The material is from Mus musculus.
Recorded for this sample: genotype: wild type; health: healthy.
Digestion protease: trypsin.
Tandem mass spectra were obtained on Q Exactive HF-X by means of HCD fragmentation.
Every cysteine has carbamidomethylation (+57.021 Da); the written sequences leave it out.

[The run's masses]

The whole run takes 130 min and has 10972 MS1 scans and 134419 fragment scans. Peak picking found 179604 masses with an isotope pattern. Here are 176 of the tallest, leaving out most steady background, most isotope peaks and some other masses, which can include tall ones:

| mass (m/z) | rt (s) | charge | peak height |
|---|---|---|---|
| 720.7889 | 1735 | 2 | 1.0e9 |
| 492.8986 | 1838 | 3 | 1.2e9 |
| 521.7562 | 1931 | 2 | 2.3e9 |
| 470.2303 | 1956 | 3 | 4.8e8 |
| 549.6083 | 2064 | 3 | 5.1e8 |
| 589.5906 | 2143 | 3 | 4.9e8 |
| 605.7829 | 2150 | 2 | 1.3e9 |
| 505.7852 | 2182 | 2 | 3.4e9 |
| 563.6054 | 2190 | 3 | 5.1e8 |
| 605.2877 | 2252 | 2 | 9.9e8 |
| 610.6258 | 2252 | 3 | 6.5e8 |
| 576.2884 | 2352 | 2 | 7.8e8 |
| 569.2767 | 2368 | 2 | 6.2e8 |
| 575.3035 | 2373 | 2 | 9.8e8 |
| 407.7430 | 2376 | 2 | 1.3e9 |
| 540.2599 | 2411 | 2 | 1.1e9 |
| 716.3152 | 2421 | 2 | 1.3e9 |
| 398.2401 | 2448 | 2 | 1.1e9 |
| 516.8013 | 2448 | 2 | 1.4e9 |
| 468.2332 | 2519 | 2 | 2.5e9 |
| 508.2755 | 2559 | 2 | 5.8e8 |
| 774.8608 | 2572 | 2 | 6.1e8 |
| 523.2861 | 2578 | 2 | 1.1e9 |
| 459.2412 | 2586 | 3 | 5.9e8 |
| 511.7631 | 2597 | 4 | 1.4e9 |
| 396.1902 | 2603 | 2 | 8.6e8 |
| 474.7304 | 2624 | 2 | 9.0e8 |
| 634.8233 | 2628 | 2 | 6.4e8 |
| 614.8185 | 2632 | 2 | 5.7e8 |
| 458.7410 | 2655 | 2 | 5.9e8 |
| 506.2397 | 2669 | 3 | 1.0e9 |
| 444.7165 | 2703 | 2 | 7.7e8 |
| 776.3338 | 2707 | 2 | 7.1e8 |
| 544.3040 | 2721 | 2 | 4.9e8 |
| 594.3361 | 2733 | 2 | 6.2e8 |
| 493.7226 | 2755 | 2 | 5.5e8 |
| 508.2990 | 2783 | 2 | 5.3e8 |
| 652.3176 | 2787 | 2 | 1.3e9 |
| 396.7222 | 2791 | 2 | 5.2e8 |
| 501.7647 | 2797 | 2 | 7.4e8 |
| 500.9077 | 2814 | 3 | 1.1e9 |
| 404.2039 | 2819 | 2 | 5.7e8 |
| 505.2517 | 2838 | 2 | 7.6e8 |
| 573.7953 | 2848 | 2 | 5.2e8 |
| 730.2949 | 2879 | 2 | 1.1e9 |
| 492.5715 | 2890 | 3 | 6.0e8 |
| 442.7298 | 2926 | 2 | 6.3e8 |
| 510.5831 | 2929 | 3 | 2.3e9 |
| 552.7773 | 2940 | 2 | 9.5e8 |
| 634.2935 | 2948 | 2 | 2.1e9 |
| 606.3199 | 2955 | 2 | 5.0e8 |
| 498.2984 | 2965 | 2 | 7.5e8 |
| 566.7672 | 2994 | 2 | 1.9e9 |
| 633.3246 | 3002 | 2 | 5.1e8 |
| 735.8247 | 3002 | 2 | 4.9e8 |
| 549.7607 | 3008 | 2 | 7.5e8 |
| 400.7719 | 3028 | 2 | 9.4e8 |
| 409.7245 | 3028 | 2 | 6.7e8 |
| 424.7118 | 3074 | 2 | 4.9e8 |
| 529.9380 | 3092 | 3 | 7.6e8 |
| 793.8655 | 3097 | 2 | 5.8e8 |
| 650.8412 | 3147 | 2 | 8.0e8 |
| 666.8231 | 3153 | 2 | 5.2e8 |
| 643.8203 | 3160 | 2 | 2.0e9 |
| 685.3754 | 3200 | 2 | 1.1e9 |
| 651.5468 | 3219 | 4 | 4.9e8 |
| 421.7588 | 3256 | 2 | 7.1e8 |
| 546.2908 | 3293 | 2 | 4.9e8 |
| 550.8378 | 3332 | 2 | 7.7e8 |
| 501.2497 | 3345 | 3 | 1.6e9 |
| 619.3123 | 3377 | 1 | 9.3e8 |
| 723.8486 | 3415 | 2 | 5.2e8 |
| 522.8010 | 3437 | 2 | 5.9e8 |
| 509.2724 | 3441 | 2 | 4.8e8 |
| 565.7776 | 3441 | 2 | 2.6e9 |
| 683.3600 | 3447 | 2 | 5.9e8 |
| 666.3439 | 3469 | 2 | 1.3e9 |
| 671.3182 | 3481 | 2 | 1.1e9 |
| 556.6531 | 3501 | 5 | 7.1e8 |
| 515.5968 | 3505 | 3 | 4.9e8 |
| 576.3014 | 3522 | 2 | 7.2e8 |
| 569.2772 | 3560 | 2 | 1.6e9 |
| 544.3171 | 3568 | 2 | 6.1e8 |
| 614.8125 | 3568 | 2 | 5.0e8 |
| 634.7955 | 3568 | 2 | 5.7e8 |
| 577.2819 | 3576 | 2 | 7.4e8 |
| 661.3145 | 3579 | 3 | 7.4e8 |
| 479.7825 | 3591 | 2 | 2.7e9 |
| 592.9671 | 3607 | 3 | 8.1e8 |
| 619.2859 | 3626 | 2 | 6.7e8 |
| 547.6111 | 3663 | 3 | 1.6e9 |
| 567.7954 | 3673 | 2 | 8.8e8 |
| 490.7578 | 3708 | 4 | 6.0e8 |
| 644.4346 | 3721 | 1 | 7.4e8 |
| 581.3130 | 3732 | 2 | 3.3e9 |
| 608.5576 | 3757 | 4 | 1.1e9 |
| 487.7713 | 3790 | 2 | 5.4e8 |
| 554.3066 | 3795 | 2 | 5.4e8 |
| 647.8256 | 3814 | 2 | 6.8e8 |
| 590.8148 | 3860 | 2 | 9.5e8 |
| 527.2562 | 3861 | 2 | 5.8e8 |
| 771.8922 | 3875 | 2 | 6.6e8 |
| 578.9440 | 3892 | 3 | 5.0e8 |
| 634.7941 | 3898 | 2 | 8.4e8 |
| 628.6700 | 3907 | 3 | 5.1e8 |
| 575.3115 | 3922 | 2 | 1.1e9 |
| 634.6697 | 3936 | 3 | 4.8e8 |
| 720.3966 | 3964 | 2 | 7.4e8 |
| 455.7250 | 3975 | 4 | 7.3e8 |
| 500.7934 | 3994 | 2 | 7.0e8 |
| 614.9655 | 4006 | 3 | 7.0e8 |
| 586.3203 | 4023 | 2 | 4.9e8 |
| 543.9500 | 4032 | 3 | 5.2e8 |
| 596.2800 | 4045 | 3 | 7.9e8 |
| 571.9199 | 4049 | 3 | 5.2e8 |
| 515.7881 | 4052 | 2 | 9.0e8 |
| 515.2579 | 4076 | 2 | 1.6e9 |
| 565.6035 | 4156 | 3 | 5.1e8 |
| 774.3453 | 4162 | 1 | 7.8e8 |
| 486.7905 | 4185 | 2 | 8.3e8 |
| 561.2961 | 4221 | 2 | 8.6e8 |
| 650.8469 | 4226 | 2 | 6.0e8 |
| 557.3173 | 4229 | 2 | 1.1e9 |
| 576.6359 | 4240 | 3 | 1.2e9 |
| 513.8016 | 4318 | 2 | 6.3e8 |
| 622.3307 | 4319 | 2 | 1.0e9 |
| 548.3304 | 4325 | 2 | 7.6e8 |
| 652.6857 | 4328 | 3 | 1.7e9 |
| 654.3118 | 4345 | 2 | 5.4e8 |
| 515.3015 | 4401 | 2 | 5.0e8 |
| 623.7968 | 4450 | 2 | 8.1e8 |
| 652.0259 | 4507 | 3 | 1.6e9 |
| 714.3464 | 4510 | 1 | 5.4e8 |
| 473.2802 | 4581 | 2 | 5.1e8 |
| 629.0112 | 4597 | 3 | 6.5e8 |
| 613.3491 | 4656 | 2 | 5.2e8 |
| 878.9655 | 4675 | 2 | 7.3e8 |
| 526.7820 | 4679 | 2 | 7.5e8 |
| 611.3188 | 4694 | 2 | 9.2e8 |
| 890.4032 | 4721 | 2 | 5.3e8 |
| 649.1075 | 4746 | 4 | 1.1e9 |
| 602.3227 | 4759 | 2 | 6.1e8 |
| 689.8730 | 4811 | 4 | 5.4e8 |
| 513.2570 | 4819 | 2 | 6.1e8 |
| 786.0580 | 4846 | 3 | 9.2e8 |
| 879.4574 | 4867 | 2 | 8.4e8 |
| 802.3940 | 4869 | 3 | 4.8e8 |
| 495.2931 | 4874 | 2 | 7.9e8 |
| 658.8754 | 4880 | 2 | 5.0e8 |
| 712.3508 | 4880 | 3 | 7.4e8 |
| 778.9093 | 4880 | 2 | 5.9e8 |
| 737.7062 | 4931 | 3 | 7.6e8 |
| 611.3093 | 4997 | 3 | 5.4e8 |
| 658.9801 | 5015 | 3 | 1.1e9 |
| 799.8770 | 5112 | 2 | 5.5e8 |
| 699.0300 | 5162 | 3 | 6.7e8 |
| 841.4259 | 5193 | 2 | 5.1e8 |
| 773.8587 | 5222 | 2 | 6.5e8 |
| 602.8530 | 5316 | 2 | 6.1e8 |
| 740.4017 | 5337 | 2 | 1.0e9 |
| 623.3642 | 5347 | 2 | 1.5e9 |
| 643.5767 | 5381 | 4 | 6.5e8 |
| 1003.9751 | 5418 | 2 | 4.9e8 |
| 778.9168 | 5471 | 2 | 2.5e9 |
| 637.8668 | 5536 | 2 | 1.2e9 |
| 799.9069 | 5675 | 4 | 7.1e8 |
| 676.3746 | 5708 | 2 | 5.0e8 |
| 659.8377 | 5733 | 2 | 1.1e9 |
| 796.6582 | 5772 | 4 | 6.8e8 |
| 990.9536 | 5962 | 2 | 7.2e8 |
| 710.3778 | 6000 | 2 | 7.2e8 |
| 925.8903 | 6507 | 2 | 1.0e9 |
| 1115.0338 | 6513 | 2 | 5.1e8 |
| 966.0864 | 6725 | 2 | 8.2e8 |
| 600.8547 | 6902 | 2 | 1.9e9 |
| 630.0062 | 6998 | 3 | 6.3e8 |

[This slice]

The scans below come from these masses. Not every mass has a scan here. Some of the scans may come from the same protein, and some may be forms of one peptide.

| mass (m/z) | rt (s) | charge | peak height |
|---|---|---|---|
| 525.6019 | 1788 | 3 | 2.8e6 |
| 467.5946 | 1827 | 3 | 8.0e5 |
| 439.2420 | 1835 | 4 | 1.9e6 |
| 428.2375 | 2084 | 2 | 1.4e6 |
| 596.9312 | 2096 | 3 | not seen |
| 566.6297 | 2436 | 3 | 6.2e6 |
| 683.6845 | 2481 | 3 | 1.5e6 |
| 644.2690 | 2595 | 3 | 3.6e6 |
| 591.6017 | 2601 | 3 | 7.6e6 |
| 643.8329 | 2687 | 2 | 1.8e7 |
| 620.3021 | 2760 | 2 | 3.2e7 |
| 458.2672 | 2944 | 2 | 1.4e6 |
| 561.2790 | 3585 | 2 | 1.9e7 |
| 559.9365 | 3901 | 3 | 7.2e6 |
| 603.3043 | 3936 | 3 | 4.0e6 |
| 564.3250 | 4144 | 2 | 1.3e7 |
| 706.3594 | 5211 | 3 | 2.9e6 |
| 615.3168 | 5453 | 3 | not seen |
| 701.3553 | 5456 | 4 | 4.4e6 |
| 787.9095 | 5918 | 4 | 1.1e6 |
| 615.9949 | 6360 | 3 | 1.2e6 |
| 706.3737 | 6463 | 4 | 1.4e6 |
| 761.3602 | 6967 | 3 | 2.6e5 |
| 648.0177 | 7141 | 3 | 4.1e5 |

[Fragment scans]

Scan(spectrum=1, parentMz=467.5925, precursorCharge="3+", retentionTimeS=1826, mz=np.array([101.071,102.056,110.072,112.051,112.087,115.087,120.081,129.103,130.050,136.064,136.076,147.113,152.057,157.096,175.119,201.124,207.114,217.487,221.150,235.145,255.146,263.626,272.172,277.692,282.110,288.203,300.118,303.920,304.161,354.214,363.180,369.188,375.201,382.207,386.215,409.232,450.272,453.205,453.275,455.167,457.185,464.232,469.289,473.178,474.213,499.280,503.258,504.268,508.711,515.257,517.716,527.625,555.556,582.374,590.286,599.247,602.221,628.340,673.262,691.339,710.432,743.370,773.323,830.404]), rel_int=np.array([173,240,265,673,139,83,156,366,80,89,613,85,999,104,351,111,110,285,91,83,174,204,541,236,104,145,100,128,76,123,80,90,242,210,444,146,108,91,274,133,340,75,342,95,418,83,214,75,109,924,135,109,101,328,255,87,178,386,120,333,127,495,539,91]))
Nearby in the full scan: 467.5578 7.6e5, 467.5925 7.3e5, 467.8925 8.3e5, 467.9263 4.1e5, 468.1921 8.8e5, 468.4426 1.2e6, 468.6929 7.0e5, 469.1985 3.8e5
Best match: LRQALQTSQAER
Certainty: very strong
From: Cingulin (Cgn, P59242)
What each peak is: 175.119 = y1, 304.161 = y2, 375.201 = y3, 503.258 = y4, 590.286 = y5, 691.339 = y6, 469.289 = b4, 235.145 = b4++, 582.374 = b5, 710.432 = b6, 101.071 = imm Q, 102.056 = imm E, 112.087 = imm R-NH3
Likely also present: KGCQPSDIENPR, 3+, precursor 467.56. Ions: 272.172 = y2, 386.215 = y3, 474.213 = b4, 515.257 = y4, 628.340 = y5, 743.370 = y6, 773.323 = b7, 830.404 = y7

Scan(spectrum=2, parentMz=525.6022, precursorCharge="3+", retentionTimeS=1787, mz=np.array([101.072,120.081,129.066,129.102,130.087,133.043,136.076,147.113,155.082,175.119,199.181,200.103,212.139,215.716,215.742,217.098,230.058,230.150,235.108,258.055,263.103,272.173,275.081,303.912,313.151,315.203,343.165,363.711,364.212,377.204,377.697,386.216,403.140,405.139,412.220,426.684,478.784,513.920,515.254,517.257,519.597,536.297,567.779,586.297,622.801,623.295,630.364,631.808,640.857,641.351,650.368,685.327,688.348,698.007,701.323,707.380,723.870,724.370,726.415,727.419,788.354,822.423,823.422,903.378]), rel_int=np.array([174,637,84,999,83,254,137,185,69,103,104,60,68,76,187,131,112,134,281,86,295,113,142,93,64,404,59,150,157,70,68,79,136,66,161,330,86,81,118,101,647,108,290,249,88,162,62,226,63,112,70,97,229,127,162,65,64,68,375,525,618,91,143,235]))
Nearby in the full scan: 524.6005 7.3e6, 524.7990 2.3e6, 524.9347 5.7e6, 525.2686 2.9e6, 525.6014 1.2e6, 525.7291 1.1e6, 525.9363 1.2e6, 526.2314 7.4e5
Best match: QALQTSQAERDTAR
Certainty: strong
From: Cingulin (Cgn, P59242)
What each peak is: 175.119 = y1, 517.257 = y9++, 567.779 = y10++, 631.808 = y11++, 688.348 = y12++, 723.870 = y13++, 200.103 = b2, 622.801 = y11-H2O++, 623.295 = y11-NH3++, 101.072 = a1, 519.597 = p-H2O+++, 724.370 = y13++ M+1
Likely also present: FDSDAENPR, 2+, precursor 525.73. Ions: 263.103 = b2, 272.173 = y2, 386.216 = y3, 515.254 = y4, 586.297 = y5, 701.323 = y6, 788.354 = y7, 903.378 = y8

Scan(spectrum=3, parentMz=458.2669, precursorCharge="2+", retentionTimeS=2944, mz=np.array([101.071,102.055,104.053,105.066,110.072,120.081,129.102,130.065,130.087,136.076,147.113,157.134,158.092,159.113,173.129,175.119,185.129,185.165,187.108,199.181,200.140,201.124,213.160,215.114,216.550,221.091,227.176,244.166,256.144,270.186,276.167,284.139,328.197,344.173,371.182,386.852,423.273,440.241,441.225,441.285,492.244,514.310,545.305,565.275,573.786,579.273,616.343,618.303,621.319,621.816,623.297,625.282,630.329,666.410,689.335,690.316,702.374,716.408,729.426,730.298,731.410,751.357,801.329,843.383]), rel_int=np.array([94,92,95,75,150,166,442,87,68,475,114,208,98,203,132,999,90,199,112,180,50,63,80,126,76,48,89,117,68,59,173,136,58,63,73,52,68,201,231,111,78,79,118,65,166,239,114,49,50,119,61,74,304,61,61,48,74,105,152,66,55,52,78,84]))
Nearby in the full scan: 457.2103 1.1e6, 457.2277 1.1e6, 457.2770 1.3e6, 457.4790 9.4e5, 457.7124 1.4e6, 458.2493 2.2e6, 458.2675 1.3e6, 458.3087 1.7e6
Best match: SVLAAEAVR
Certainty: very strong
From: Apoptotic protease-activating factor 1 (Apaf1, O88879)
What each peak is: 175.119 = y1, 545.305 = y5, 616.343 = y6, 729.426 = y7, 187.108 = b2, 158.092 = y1-NH3, 328.197 = y3-NH3, 159.113 = a2, 102.055 = imm E

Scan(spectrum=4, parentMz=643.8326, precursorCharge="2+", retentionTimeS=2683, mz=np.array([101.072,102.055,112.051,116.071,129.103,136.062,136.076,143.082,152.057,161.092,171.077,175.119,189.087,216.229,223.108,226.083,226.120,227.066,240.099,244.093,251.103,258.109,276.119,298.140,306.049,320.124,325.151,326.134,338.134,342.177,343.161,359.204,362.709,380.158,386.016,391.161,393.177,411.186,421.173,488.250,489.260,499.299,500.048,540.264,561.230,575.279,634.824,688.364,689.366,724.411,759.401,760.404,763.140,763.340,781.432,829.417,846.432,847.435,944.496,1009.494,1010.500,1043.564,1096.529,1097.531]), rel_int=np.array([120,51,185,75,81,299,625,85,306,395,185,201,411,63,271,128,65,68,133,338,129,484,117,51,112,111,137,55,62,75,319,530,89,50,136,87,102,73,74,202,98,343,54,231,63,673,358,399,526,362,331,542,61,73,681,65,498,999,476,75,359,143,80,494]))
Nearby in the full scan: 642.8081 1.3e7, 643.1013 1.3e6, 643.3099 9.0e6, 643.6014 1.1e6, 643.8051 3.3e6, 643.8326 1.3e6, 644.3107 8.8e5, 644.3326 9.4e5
Best match: QDVYGPQPQVR
Certainty: strong
From: Catenin delta-1 (Ctnnd1, P30999)
What each peak is: 175.119 = y1, 499.299 = y4, 724.411 = y6, 362.709 = y6++, 781.432 = y7, 944.496 = y8, 1043.564 = y9, 244.093 = b2, 343.161 = b3, 226.083 = b2-H2O, 227.066 = b2-NH3, 325.151 = b3-H2O, 326.134 = b3-NH3, 101.072 = a1, 634.824 = p-H2O++, 136.076 = imm Y

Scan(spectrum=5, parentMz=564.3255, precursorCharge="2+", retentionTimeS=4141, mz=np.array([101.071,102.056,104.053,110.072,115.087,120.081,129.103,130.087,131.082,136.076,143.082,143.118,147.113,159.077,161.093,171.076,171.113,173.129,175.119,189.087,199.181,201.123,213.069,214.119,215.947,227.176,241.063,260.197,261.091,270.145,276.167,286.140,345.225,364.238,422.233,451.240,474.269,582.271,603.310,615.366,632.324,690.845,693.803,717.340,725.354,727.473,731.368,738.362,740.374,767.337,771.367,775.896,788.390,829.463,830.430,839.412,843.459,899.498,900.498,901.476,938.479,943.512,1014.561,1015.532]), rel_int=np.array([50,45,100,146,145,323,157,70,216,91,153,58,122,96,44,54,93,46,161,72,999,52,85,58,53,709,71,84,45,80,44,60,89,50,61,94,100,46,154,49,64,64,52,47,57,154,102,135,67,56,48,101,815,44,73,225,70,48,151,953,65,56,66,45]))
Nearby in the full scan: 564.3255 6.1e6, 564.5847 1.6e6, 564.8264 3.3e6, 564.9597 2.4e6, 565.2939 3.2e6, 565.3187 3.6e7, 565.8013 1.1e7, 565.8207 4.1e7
Best match: LLLGQEEGLR
Certainty: very strong
From: Cingulin (Cgn, P59242)
What each peak is: 175.119 = y1, 345.225 = y3, 474.269 = y4, 603.310 = y5, 731.368 = y6, 788.390 = y7, 901.476 = y8, 451.240 = y8++, 1014.561 = y9, 227.176 = b2, 771.367 = y7-NH3, 199.181 = a2, 143.118 = int LG-CO, 171.113 = int LG, 101.071 = imm Q, 102.056 = imm E

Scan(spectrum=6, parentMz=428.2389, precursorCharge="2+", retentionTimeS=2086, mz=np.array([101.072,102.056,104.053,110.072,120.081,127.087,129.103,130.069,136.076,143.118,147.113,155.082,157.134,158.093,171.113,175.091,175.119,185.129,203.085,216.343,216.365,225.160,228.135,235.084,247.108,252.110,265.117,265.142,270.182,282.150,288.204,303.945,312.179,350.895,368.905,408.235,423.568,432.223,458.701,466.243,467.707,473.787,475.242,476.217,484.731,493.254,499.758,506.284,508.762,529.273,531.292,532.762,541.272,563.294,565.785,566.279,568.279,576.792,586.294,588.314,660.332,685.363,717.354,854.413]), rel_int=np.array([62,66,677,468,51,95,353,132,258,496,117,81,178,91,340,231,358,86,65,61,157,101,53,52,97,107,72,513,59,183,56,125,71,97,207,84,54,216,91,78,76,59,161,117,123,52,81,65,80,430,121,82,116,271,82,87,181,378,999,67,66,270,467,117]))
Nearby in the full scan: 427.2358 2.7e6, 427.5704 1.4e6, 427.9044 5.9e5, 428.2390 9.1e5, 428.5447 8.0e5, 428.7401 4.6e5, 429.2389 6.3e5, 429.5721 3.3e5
Best match: NLPENLR
Certainty: weak
From: Pregnancy-specific glycoprotein 22 (Psg22, Q810J1), if the peptide is right
What each peak is: 175.119 = y1, 288.204 = y2, 531.292 = y4, 228.135 = b2, 568.279 = b5, 158.093 = y1-NH3, 102.056 = imm E

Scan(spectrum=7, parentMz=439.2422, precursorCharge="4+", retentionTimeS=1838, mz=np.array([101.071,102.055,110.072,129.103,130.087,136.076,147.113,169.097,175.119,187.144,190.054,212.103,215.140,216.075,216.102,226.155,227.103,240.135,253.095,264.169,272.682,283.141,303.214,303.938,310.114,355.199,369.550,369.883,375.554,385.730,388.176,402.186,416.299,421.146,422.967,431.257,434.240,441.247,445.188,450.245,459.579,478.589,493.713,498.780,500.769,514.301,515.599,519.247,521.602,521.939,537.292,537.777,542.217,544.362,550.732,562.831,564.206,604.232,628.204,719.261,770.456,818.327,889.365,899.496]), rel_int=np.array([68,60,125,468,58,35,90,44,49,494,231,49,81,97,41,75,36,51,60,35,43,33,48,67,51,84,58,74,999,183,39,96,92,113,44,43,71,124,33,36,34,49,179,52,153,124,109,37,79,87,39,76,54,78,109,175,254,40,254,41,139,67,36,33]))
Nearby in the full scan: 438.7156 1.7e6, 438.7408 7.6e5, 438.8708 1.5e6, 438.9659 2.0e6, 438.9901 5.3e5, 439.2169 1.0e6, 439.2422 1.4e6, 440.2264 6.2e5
Best match: LKHSQSPDSGKESLLK
Certainty: strong
From: Cingulin (Cgn, P59242)
What each peak is: 147.113 = y1, 187.144 = y3++, 431.257 = y8++, 537.292 = y10++, 519.247 = b10++, 129.103 = y1-H2O, 130.087 = y1-NH3, 101.071 = imm Q, 102.055 = imm E, 110.072 = imm H

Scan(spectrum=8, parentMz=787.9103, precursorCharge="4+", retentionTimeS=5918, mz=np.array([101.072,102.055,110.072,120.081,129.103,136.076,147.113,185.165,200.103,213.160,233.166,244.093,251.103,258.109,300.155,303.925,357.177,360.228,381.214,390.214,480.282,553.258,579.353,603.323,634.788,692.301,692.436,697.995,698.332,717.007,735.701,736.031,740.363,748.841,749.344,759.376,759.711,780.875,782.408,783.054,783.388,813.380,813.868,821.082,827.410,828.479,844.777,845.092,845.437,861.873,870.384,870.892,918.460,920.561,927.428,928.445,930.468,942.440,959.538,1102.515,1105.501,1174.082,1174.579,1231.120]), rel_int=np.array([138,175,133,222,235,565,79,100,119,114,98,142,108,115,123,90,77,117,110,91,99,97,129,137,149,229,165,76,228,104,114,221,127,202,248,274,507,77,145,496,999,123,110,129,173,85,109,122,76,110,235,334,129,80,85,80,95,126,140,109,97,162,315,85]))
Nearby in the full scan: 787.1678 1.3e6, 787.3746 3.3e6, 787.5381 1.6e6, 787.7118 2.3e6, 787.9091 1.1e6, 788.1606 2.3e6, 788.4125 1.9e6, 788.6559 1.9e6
Best match: KGDHYVLN[Deamidated]GNKFWITNGPDADILVVYAK
Certainty: moderate
Next best: KGDHYVLNGNKFWITN[Deamidated]GPDADILVVYAK (very weak)
From: Isovaleryl-CoA dehydrogenase, mitochondrial (Ivd, Q9JHI5), if the peptide is right
What each peak is (best match): 147.113 = y1, 381.214 = y3, 480.282 = y4, 579.353 = y5, 692.436 = y6, 920.561 = y8, 928.445 = b8, 780.875 = b13++, 129.103 = y1-H2O, 110.072 = imm H, 120.081 = imm F, 136.076 = imm Y

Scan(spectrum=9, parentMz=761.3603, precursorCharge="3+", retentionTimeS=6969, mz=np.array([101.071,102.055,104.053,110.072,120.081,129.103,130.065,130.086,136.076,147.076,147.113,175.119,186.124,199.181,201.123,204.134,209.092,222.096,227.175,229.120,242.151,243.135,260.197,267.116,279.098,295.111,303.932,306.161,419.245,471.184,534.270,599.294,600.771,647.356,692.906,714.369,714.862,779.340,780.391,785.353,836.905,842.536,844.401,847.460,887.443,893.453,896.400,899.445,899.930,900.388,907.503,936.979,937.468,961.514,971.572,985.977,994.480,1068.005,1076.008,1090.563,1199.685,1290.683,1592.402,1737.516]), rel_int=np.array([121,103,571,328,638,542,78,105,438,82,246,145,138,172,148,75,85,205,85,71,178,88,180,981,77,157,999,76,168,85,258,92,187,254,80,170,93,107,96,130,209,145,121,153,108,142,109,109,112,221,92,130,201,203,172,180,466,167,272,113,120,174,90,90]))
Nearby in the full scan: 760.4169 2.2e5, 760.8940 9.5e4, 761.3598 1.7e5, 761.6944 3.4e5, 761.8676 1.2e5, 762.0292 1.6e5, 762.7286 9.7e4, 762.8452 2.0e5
Best match: MYDSLNMHSLENSLIDIMR
Certainty: very strong
From: Cytoplasmic polyadenylation element-binding protein 2 (Cpeb2, Q812E0)
What each peak is: 175.119 = y1, 306.161 = y2, 419.245 = y3, 534.270 = y4, 647.356 = y5, 847.460 = y7, 961.514 = y8, 1090.563 = y9, 1290.683 = y11, 714.369 = y12++, 836.905 = y14++, 893.453 = y15++, 936.979 = y16++, 994.480 = y17++, 1076.008 = y18++, 295.111 = b2, 985.977 = y17-NH3++, 267.116 = a2, 199.181 = int LI-CO, 201.123 = int SL, 227.175 = int LI, 229.120 = int ID, 243.135 = int LE, 279.098 = int YD, 102.055 = imm E, 104.053 = imm M, 110.072 = imm H, 136.076 = imm Y

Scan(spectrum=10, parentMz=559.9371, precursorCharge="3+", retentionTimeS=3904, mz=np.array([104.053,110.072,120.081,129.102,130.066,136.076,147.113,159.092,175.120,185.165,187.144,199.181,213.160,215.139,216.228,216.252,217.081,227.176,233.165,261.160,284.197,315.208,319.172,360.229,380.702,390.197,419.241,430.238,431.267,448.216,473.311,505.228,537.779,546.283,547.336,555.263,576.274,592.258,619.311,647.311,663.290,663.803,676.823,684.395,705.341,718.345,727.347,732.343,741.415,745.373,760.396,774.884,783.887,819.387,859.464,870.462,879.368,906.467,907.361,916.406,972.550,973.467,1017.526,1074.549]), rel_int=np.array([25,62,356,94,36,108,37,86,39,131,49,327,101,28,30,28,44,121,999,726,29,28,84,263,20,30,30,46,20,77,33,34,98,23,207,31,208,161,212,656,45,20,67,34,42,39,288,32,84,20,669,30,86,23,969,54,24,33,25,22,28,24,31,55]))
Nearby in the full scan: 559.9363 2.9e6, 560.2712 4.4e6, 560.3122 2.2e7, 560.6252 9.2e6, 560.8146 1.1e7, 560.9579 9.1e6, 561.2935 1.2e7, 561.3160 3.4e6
Best match: KLGEMWNNLSDNEK
Certainty: strong
From: High mobility group protein B3 (Hmgb3, O54879)
What each peak is: 147.113 = y1, 390.197 = y3, 505.228 = y4, 592.258 = y5, 705.341 = y6, 819.387 = y7, 745.373 = b6, 973.467 = b8, 129.102 = y1-H2O, 130.066 = y2-NH3++, 916.406 = y8-NH3, 104.053 = imm M, 159.092 = imm W
Likely also present: FIVLAQEGSR, 2+, precursor 560.31. Ions: 175.120 = y1, 261.160 = b2, 319.172 = y3, 360.229 = b3, 448.216 = y4, 473.311 = b4, 576.274 = y5, 647.311 = y6, 760.396 = y7, 859.464 = y8, 972.550 = y9

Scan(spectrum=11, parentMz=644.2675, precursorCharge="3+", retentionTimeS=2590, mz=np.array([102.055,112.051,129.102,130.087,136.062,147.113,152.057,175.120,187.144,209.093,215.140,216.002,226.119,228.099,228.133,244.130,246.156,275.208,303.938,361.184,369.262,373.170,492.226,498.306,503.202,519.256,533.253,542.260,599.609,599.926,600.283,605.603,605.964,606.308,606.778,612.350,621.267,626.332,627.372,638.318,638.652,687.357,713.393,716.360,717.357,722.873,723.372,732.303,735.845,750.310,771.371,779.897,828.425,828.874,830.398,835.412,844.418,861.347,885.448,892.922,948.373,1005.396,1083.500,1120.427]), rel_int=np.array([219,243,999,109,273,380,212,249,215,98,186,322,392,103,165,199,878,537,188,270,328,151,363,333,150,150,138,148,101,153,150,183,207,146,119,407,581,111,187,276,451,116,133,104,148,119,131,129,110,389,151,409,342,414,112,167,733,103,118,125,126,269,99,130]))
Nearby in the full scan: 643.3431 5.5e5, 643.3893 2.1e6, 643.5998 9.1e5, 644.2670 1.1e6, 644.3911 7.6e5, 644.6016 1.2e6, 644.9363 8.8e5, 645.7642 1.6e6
Best match: not identified

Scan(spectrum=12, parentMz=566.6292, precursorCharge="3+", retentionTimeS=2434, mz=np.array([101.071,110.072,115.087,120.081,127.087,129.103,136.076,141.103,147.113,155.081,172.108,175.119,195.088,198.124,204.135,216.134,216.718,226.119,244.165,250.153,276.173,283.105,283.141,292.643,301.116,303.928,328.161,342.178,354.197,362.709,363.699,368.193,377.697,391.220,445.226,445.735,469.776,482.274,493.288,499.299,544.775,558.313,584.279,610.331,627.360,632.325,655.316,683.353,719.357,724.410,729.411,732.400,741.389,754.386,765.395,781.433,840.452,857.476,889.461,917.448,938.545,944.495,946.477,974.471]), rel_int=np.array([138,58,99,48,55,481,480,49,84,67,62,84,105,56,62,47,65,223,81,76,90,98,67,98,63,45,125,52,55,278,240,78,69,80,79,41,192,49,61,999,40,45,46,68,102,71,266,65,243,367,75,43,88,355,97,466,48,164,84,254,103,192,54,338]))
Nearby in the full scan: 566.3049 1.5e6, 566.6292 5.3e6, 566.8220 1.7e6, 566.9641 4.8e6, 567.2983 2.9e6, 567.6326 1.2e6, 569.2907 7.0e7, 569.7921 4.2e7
Relative to scan 4, this peptide measures about 411.22 Da heavier. The peaks in common include that scan's y1, y4, y6, y6++, y7 and y8. Shifted by that mass: scan 4's b2 to 655.316 (b6 here), b3 to 754.386 (b7 here).
Best match: APSRQDVYGPQPQVR
Certainty: very strong
From: Catenin delta-1 (Ctnnd1, P30999)
What each peak is: 175.119 = y1, 499.299 = y4, 250.153 = y4++, 627.360 = y5, 724.410 = y6, 362.709 = y6++, 781.433 = y7, 391.220 = y7++, 944.495 = y8, 765.395 = y13++, 655.316 = b6, 328.161 = b6++, 754.386 = b7, 377.697 = b7++, 917.448 = b8, 974.471 = b9, 482.274 = y4-NH3, 610.331 = y5-NH3, 354.197 = y6-NH3++, 141.103 = a2, 946.477 = a9, 127.087 = int GP-CO, 155.081 = int GP, 198.124 = int PQ-CO, 226.119 = int PQ, 283.141 = int GPQ, 584.279 = int PSRQD, 683.353 = int PSRQDV, 101.071 = imm Q, 136.076 = imm Y

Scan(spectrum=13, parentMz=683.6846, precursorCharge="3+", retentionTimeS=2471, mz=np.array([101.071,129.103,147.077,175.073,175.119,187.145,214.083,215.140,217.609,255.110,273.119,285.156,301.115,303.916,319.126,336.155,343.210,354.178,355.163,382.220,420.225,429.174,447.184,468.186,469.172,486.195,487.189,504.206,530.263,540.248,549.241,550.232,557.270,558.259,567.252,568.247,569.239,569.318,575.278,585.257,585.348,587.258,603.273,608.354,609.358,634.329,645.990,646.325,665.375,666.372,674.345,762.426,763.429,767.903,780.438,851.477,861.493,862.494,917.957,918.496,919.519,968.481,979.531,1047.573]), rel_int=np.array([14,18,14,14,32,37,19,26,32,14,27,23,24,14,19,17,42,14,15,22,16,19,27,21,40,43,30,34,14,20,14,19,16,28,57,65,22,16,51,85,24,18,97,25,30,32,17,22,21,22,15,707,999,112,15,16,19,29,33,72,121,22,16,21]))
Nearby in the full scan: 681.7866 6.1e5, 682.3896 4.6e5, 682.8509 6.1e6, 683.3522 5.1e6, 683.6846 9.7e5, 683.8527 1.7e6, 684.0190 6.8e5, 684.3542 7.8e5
Best match: ITN[Deamidated]GQPQQTTGAASGGYIKR
Certainty: moderate
From: Synaptosomal-associated protein 23 (Snap23, O09044), if the peptide is right
What each peak is: 175.119 = y1, 780.438 = y7, 851.477 = y8, 979.531 = y10, 767.903 = y15++, 917.957 = y18++, 968.481 = y19++, 645.990 = y19+++, 215.140 = b2, 762.426 = y7-H2O, 187.145 = a2, 273.119 = int ASGG, 301.115 = int N[Deamidated]GQ, 354.178 = int QPQ, 101.071 = imm Q, 646.325 = y19+++ M+1

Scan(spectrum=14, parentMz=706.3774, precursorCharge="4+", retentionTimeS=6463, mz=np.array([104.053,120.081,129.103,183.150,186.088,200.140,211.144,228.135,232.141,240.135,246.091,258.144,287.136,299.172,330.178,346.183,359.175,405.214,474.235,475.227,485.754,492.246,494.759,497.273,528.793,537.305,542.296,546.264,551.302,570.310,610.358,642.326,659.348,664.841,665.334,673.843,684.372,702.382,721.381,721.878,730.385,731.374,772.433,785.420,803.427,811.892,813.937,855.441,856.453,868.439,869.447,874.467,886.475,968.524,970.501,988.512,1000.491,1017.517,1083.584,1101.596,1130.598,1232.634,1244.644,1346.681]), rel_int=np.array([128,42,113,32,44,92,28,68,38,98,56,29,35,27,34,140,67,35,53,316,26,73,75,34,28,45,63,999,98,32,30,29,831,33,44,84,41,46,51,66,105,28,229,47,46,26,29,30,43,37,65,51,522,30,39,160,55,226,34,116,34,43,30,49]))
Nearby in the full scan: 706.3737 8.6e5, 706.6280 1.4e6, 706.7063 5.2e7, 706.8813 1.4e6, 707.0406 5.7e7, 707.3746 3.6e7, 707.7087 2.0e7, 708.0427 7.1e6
Best match: LVQRLTDTEAQKSQVHSELQDLQR
Certainty: weak
From: Centrosome-associated protein CEP250 (Cep250, Q60952), if the peptide is right
What each peak is: 659.348 = y5, 330.178 = y5++, 772.433 = y6, 988.512 = y8, 494.759 = y8++, 528.793 = b9++, 642.326 = y5-NH3, 970.501 = y8-H2O, 485.754 = y8-H2O++, 1232.634 = y21-H2O++, 1346.681 = y23-NH3++, 1017.517 = b18-NH3++
Likely also present: EKFSPLTANLMNLLAENGR, 3+, precursor 706.71. Ions: 232.141 = y2, 258.144 = b2, 346.183 = y3, 405.214 = b3, 475.227 = y4, 492.246 = b4, 546.264 = y5, 702.382 = b6, 874.467 = b8, 886.475 = y8, 1101.596 = b10, 1130.598 = y10, 1244.644 = y11

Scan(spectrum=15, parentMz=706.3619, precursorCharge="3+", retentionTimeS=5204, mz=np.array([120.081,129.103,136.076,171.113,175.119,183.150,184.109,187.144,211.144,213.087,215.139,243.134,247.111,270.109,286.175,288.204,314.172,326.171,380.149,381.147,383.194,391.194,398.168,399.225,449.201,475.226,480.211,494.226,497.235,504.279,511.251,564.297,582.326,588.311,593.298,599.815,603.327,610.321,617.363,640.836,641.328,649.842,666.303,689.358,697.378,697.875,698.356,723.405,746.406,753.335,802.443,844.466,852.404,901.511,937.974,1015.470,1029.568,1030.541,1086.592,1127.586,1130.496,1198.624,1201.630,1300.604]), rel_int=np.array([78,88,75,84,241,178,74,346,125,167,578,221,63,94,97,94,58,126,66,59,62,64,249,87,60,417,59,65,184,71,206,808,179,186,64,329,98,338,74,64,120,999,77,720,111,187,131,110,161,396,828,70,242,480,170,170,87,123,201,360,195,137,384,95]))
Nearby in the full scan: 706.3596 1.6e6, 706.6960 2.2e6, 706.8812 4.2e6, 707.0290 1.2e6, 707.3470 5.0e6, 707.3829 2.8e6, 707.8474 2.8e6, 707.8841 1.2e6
Best match: LEAELDEEKNTVELLTDR
Certainty: strong
From: Cingulin (Cgn, P59242)
What each peak is: 175.119 = y1, 391.194 = y3, 504.279 = y4, 617.363 = y5, 746.406 = y6, 937.974 = y16++, 243.134 = b2, 314.172 = b3, 215.139 = a2, 286.175 = a3

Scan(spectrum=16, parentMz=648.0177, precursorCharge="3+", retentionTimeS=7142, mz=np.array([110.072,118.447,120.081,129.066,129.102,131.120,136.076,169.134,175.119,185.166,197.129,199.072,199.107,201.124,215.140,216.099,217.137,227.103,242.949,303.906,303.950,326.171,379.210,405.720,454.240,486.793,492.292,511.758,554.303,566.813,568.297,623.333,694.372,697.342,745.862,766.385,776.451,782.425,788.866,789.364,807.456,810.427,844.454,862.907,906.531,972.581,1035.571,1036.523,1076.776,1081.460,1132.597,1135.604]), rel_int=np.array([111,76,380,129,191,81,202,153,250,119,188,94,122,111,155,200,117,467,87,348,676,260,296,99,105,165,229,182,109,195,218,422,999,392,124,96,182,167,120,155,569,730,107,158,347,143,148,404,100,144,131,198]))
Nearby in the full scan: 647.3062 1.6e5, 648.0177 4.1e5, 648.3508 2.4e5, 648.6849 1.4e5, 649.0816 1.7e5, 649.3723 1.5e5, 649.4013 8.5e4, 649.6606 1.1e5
Best match: WRQPELPEVIAMLGFR
Certainty: very strong
From: Catenin delta-1 (Ctnnd1, P30999)
What each peak is: 175.119 = y1, 379.210 = y3, 492.292 = y4, 623.333 = y5, 694.372 = y6, 807.456 = y7, 906.531 = y8, 1035.571 = y9, 566.813 = y10++, 568.297 = b4, 697.342 = b5, 810.427 = b6, 405.720 = b6++, 454.240 = b7++, 1036.523 = b8, 1135.604 = b9, 782.425 = b13++, 199.107 = int PE-CO, 227.103 = int PE, 326.171 = int PEV, 120.081 = imm F

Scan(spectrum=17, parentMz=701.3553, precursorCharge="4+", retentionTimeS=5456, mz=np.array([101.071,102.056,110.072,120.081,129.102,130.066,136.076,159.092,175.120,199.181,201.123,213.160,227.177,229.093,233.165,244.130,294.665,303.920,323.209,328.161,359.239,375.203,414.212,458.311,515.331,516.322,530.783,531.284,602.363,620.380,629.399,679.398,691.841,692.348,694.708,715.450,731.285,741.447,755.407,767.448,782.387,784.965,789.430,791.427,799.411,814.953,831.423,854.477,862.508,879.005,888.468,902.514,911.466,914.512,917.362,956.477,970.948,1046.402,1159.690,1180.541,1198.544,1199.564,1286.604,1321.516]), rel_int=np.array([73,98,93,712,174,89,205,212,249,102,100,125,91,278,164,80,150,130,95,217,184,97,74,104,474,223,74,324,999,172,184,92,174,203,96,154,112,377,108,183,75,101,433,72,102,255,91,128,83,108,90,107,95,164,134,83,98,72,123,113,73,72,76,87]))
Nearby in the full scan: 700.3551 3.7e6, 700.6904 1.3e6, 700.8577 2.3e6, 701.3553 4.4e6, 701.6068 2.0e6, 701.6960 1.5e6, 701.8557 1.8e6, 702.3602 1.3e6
Best match: DKDDQEWESTSPPKPTVFISGVIAR
Certainty: very strong
From: Death-associated protein 1 (Dap, Q91XC8)
What each peak is: 175.120 = y1, 359.239 = y3, 458.311 = y4, 515.331 = y5, 602.363 = y6, 715.450 = y7, 862.508 = y8, 1159.690 = y11, 741.447 = y14++, 784.965 = y15++, 879.005 = y17++, 244.130 = b2, 731.285 = b6, 917.362 = b7, 1046.402 = b8, 1321.516 = b11, 970.948 = b17++, 201.123 = int TV, 213.160 = int VI, 323.209 = int PPK, 620.380 = int PPKPTV, 101.071 = imm Q, 102.056 = imm E, 120.081 = imm F, 159.092 = imm W

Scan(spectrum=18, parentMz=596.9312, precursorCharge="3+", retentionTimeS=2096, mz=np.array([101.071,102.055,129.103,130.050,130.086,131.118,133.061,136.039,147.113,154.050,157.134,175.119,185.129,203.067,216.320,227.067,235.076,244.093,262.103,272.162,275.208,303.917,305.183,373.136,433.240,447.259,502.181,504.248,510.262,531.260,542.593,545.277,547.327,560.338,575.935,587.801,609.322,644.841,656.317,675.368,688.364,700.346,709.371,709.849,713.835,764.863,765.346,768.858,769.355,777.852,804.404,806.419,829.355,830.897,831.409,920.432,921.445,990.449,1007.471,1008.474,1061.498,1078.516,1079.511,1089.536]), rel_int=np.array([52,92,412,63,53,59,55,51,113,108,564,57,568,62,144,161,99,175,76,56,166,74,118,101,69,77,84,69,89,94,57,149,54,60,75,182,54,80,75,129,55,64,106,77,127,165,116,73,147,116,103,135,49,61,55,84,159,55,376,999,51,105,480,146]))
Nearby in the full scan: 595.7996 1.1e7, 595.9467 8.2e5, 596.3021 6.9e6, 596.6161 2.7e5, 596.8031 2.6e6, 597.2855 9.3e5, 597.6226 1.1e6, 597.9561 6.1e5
Best match: SM[Oxidation]QDATQDHAALEAER
Certainty: strong
From: Cingulin (Cgn, P59242)
What each peak is: 175.119 = y1, 504.248 = y4, 688.364 = y6, 656.317 = y12++, 713.835 = y13++, 777.852 = y14++, 235.076 = b2, 768.858 = y14-H2O++, 769.355 = y14-NH3++, 101.071 = imm Q, 102.055 = imm E
Likely also present: IASDEEIQGTK, 2+, precursor 595.80. Ions: 147.113 = y1, 185.129 = b2, 272.162 = b3, 305.183 = y3, 433.240 = y4, 675.368 = y6

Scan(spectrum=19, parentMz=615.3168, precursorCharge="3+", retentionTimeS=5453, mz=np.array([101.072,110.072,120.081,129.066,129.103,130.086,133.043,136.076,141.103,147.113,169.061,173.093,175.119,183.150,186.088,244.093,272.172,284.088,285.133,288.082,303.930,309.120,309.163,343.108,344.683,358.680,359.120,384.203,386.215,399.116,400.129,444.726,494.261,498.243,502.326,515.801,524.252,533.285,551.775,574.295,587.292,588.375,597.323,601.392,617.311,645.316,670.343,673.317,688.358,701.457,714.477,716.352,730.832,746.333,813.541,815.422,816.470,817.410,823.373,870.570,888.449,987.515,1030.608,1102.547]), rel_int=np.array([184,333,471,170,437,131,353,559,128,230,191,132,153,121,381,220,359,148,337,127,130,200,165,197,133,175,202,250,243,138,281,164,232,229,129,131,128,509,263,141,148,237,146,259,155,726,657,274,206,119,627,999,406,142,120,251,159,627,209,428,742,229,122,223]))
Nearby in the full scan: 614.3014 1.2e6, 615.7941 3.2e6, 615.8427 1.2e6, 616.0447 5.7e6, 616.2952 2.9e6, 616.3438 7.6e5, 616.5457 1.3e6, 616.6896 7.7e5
Best match: EDIKDYYTDLSILQK
Certainty: strong
From: Apoptotic protease-activating factor 1 (Apaf1, O88879)
What each peak is: 147.113 = y1, 588.375 = y5, 701.457 = y6, 816.470 = y7, 129.103 = y1-H2O, 130.086 = y1-NH3, 746.333 = b6-H2O, 101.072 = imm Q, 136.076 = imm Y
Likely also present: FHVNFAVGQDDGADVAFHFNPR, 4+, precursor 615.79. Ions: 175.119 = y1, 272.172 = y2, 285.133 = b2, 384.203 = b3, 386.215 = y3, 498.243 = b4, 533.285 = y4, 645.316 = b5, 670.343 = y5, 716.352 = b6, 815.422 = b7, 817.410 = y6, 888.449 = y7, 987.515 = y8, 1102.547 = y9

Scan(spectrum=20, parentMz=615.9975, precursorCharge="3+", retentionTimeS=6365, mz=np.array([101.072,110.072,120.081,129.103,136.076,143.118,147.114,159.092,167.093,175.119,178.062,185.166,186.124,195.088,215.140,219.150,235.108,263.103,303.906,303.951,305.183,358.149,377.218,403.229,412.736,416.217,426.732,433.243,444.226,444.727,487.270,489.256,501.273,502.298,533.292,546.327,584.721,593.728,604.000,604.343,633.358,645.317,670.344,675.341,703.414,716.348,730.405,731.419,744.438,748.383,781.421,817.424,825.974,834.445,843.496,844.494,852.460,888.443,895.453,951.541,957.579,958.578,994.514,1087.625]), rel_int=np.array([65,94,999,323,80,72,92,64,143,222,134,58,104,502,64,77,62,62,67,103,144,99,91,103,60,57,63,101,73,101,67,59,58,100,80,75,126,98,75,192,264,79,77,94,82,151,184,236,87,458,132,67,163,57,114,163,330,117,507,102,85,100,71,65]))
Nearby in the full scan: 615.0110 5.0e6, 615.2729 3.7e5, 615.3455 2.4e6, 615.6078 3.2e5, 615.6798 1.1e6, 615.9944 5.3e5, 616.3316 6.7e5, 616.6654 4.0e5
Best match: TFKGSIFAVFDSIQSAK
Certainty: very strong
From: Lupus La protein homolog (Ssb, P32067)
What each peak is: 147.114 = y1, 305.183 = y3, 433.243 = y4, 546.327 = y5, 633.358 = y6, 748.383 = y7, 895.453 = y8, 994.514 = y9, 533.292 = y10++, 377.218 = b3, 781.421 = b7, 852.460 = b8, 426.732 = b8++, 951.541 = b9, 129.103 = y1-H2O, 416.217 = y4-NH3, 489.256 = y9-NH3++, 834.445 = b8-H2O, 186.124 = int KG, 235.108 = int FD-CO, 263.103 = int FD, 101.072 = imm Q, 120.081 = imm F
Likely also present: GHYTIGKEIIDLVLDR, 3+, precursor 614.68. Ions: 175.119 = y1, 195.088 = b2, 358.149 = b3, 403.229 = y3, 502.298 = y4, 843.496 = y7

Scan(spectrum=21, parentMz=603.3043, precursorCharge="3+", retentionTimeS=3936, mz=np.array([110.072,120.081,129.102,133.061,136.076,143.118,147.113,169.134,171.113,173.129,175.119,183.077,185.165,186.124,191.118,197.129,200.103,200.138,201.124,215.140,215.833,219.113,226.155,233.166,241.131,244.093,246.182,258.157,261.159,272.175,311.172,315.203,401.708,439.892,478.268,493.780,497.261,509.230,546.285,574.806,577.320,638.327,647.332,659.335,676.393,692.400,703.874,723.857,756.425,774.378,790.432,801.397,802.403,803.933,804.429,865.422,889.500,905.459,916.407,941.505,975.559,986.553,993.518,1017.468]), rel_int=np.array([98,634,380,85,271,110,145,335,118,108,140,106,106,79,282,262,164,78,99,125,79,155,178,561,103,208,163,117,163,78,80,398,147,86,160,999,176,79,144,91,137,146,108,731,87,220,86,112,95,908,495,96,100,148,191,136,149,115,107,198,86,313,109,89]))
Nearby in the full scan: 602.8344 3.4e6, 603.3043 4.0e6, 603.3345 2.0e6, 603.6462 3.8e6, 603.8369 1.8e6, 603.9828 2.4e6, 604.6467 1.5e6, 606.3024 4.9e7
Best match: FITEPEGATEMGTLRR
Certainty: strong
From: Cingulin (Cgn, P59242)
What each peak is: 175.119 = y1, 546.285 = y10++, 659.335 = y12++, 723.857 = y13++, 261.159 = b2, 233.166 = a2, 120.081 = imm F
Likely also present: TRPPEGYDTVTLYPKA, 3+, precursor 603.31. Ions: 258.157 = b2, 315.203 = y3, 478.268 = y4, 638.327 = b6, 692.400 = y6, 1017.468 = b9

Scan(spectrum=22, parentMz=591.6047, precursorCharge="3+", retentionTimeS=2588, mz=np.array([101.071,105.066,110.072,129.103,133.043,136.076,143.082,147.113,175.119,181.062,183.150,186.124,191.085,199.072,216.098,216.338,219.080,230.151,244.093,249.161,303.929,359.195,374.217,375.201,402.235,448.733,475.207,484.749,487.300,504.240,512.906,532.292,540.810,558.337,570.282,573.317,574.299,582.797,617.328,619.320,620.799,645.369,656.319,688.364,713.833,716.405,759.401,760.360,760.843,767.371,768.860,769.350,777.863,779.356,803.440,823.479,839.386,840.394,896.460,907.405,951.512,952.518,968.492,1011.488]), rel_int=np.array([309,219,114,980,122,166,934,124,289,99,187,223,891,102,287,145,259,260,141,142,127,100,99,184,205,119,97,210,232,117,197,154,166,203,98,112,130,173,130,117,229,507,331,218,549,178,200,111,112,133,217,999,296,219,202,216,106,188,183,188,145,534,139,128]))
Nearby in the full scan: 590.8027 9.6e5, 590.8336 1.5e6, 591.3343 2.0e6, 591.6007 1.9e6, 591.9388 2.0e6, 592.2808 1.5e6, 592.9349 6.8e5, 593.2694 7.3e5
Relative to scan 18, this peptide measures about 15.98 Da lighter. The peaks in common include that scan's y1, y4, y6, y12++, y13++ and y14++.
Best match: SMQDATQDHAALEAER
Certainty: strong
From: Cingulin (Cgn, P59242)
What each peak is: 175.119 = y1, 375.201 = y3, 504.240 = y4, 617.328 = y5, 688.364 = y6, 759.401 = y7, 896.460 = y8, 448.733 = y8++, 1011.488 = y9, 570.282 = y10++, 620.799 = y11++, 656.319 = y12++, 713.833 = y13++, 777.863 = y14++, 219.080 = b2, 768.860 = y14-H2O++, 769.350 = y14-NH3++, 191.085 = a2, 101.071 = imm Q, 110.072 = imm H
Likely also present: QHELSESCSASALQAR, 3+, precursor 591.95. Ions: 374.217 = y3, 487.300 = y4, 558.337 = y5, 645.369 = y6, 716.405 = y7, 803.440 = y8

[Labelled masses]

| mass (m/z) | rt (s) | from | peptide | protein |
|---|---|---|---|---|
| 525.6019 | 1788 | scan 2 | QALQTSQAERDTAR | Cgn |
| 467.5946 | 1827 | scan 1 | LRQALQTSQAER | Cgn |
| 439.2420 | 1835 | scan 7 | LKHSQSPDSGKESLLK | Cgn |
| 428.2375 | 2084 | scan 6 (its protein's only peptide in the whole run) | NLPENLR (only a guess) | Psg22, if the peptide is right (rests on one peptide) |
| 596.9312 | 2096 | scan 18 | SM[Oxidation]QDATQDHAALEAER | Cgn |
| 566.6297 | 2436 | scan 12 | APSRQDVYGPQPQVR | Ctnnd1 |
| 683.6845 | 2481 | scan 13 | ITN[Deamidated]GQPQQTTGAASGGYIKR (uncertain) | Snap23, if the peptide is right |
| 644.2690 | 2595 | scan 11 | unlabelled | - |
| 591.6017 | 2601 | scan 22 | SMQDATQDHAALEAER | Cgn |
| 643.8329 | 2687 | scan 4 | QDVYGPQPQVR | Ctnnd1 |
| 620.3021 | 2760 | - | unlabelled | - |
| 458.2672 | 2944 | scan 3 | SVLAAEAVR | Apaf1 |
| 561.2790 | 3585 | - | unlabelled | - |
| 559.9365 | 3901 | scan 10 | KLGEMWNNLSDNEK | Hmgb3 |
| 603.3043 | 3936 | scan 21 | FITEPEGATEMGTLRR | Cgn |
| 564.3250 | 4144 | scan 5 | LLLGQEEGLR | Cgn |
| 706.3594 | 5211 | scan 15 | LEAELDEEKNTVELLTDR | Cgn |
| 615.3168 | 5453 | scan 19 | EDIKDYYTDLSILQK | Apaf1 |
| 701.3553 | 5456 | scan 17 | DKDDQEWESTSPPKPTVFISGVIAR | Dap |
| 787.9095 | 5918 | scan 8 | KGDHYVLN[Deamidated]GNKFWITNGPDADILVVYAK (uncertain) | Ivd, if the peptide is right |
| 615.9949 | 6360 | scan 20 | TFKGSIFAVFDSIQSAK | Ssb |
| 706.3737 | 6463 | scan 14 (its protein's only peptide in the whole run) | LVQRLTDTEAQKSQVHSELQDLQR (uncertain) | Cep250, if the peptide is right (rests on one peptide) |
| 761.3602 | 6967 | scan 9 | MYDSLNMHSLENSLIDIMR | Cpeb2 |
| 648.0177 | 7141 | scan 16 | WRQPELPEVIAMLGFR | Ctnnd1 |

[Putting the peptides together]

- Scans 1, 2, 5, 7, 15, 18, 21 and 22: 7 peptides of Cingulin (Cgn, P59242). These scans cover residues 16-31, 417-426, 440-455, 520-535, 906-921 and 962-979 of its 1191 residues.
- Scans 3 and 19: 2 peptides of Apoptotic protease-activating factor 1 (Apaf1, O88879). These scans cover residues 161-169 and 377-391 of its 1249 residues.
- Scans 4, 12 and 16: 3 peptides of Catenin delta-1 (Ctnnd1, P30999). These scans cover residues 250-264 and 363-378 of its 938 residues.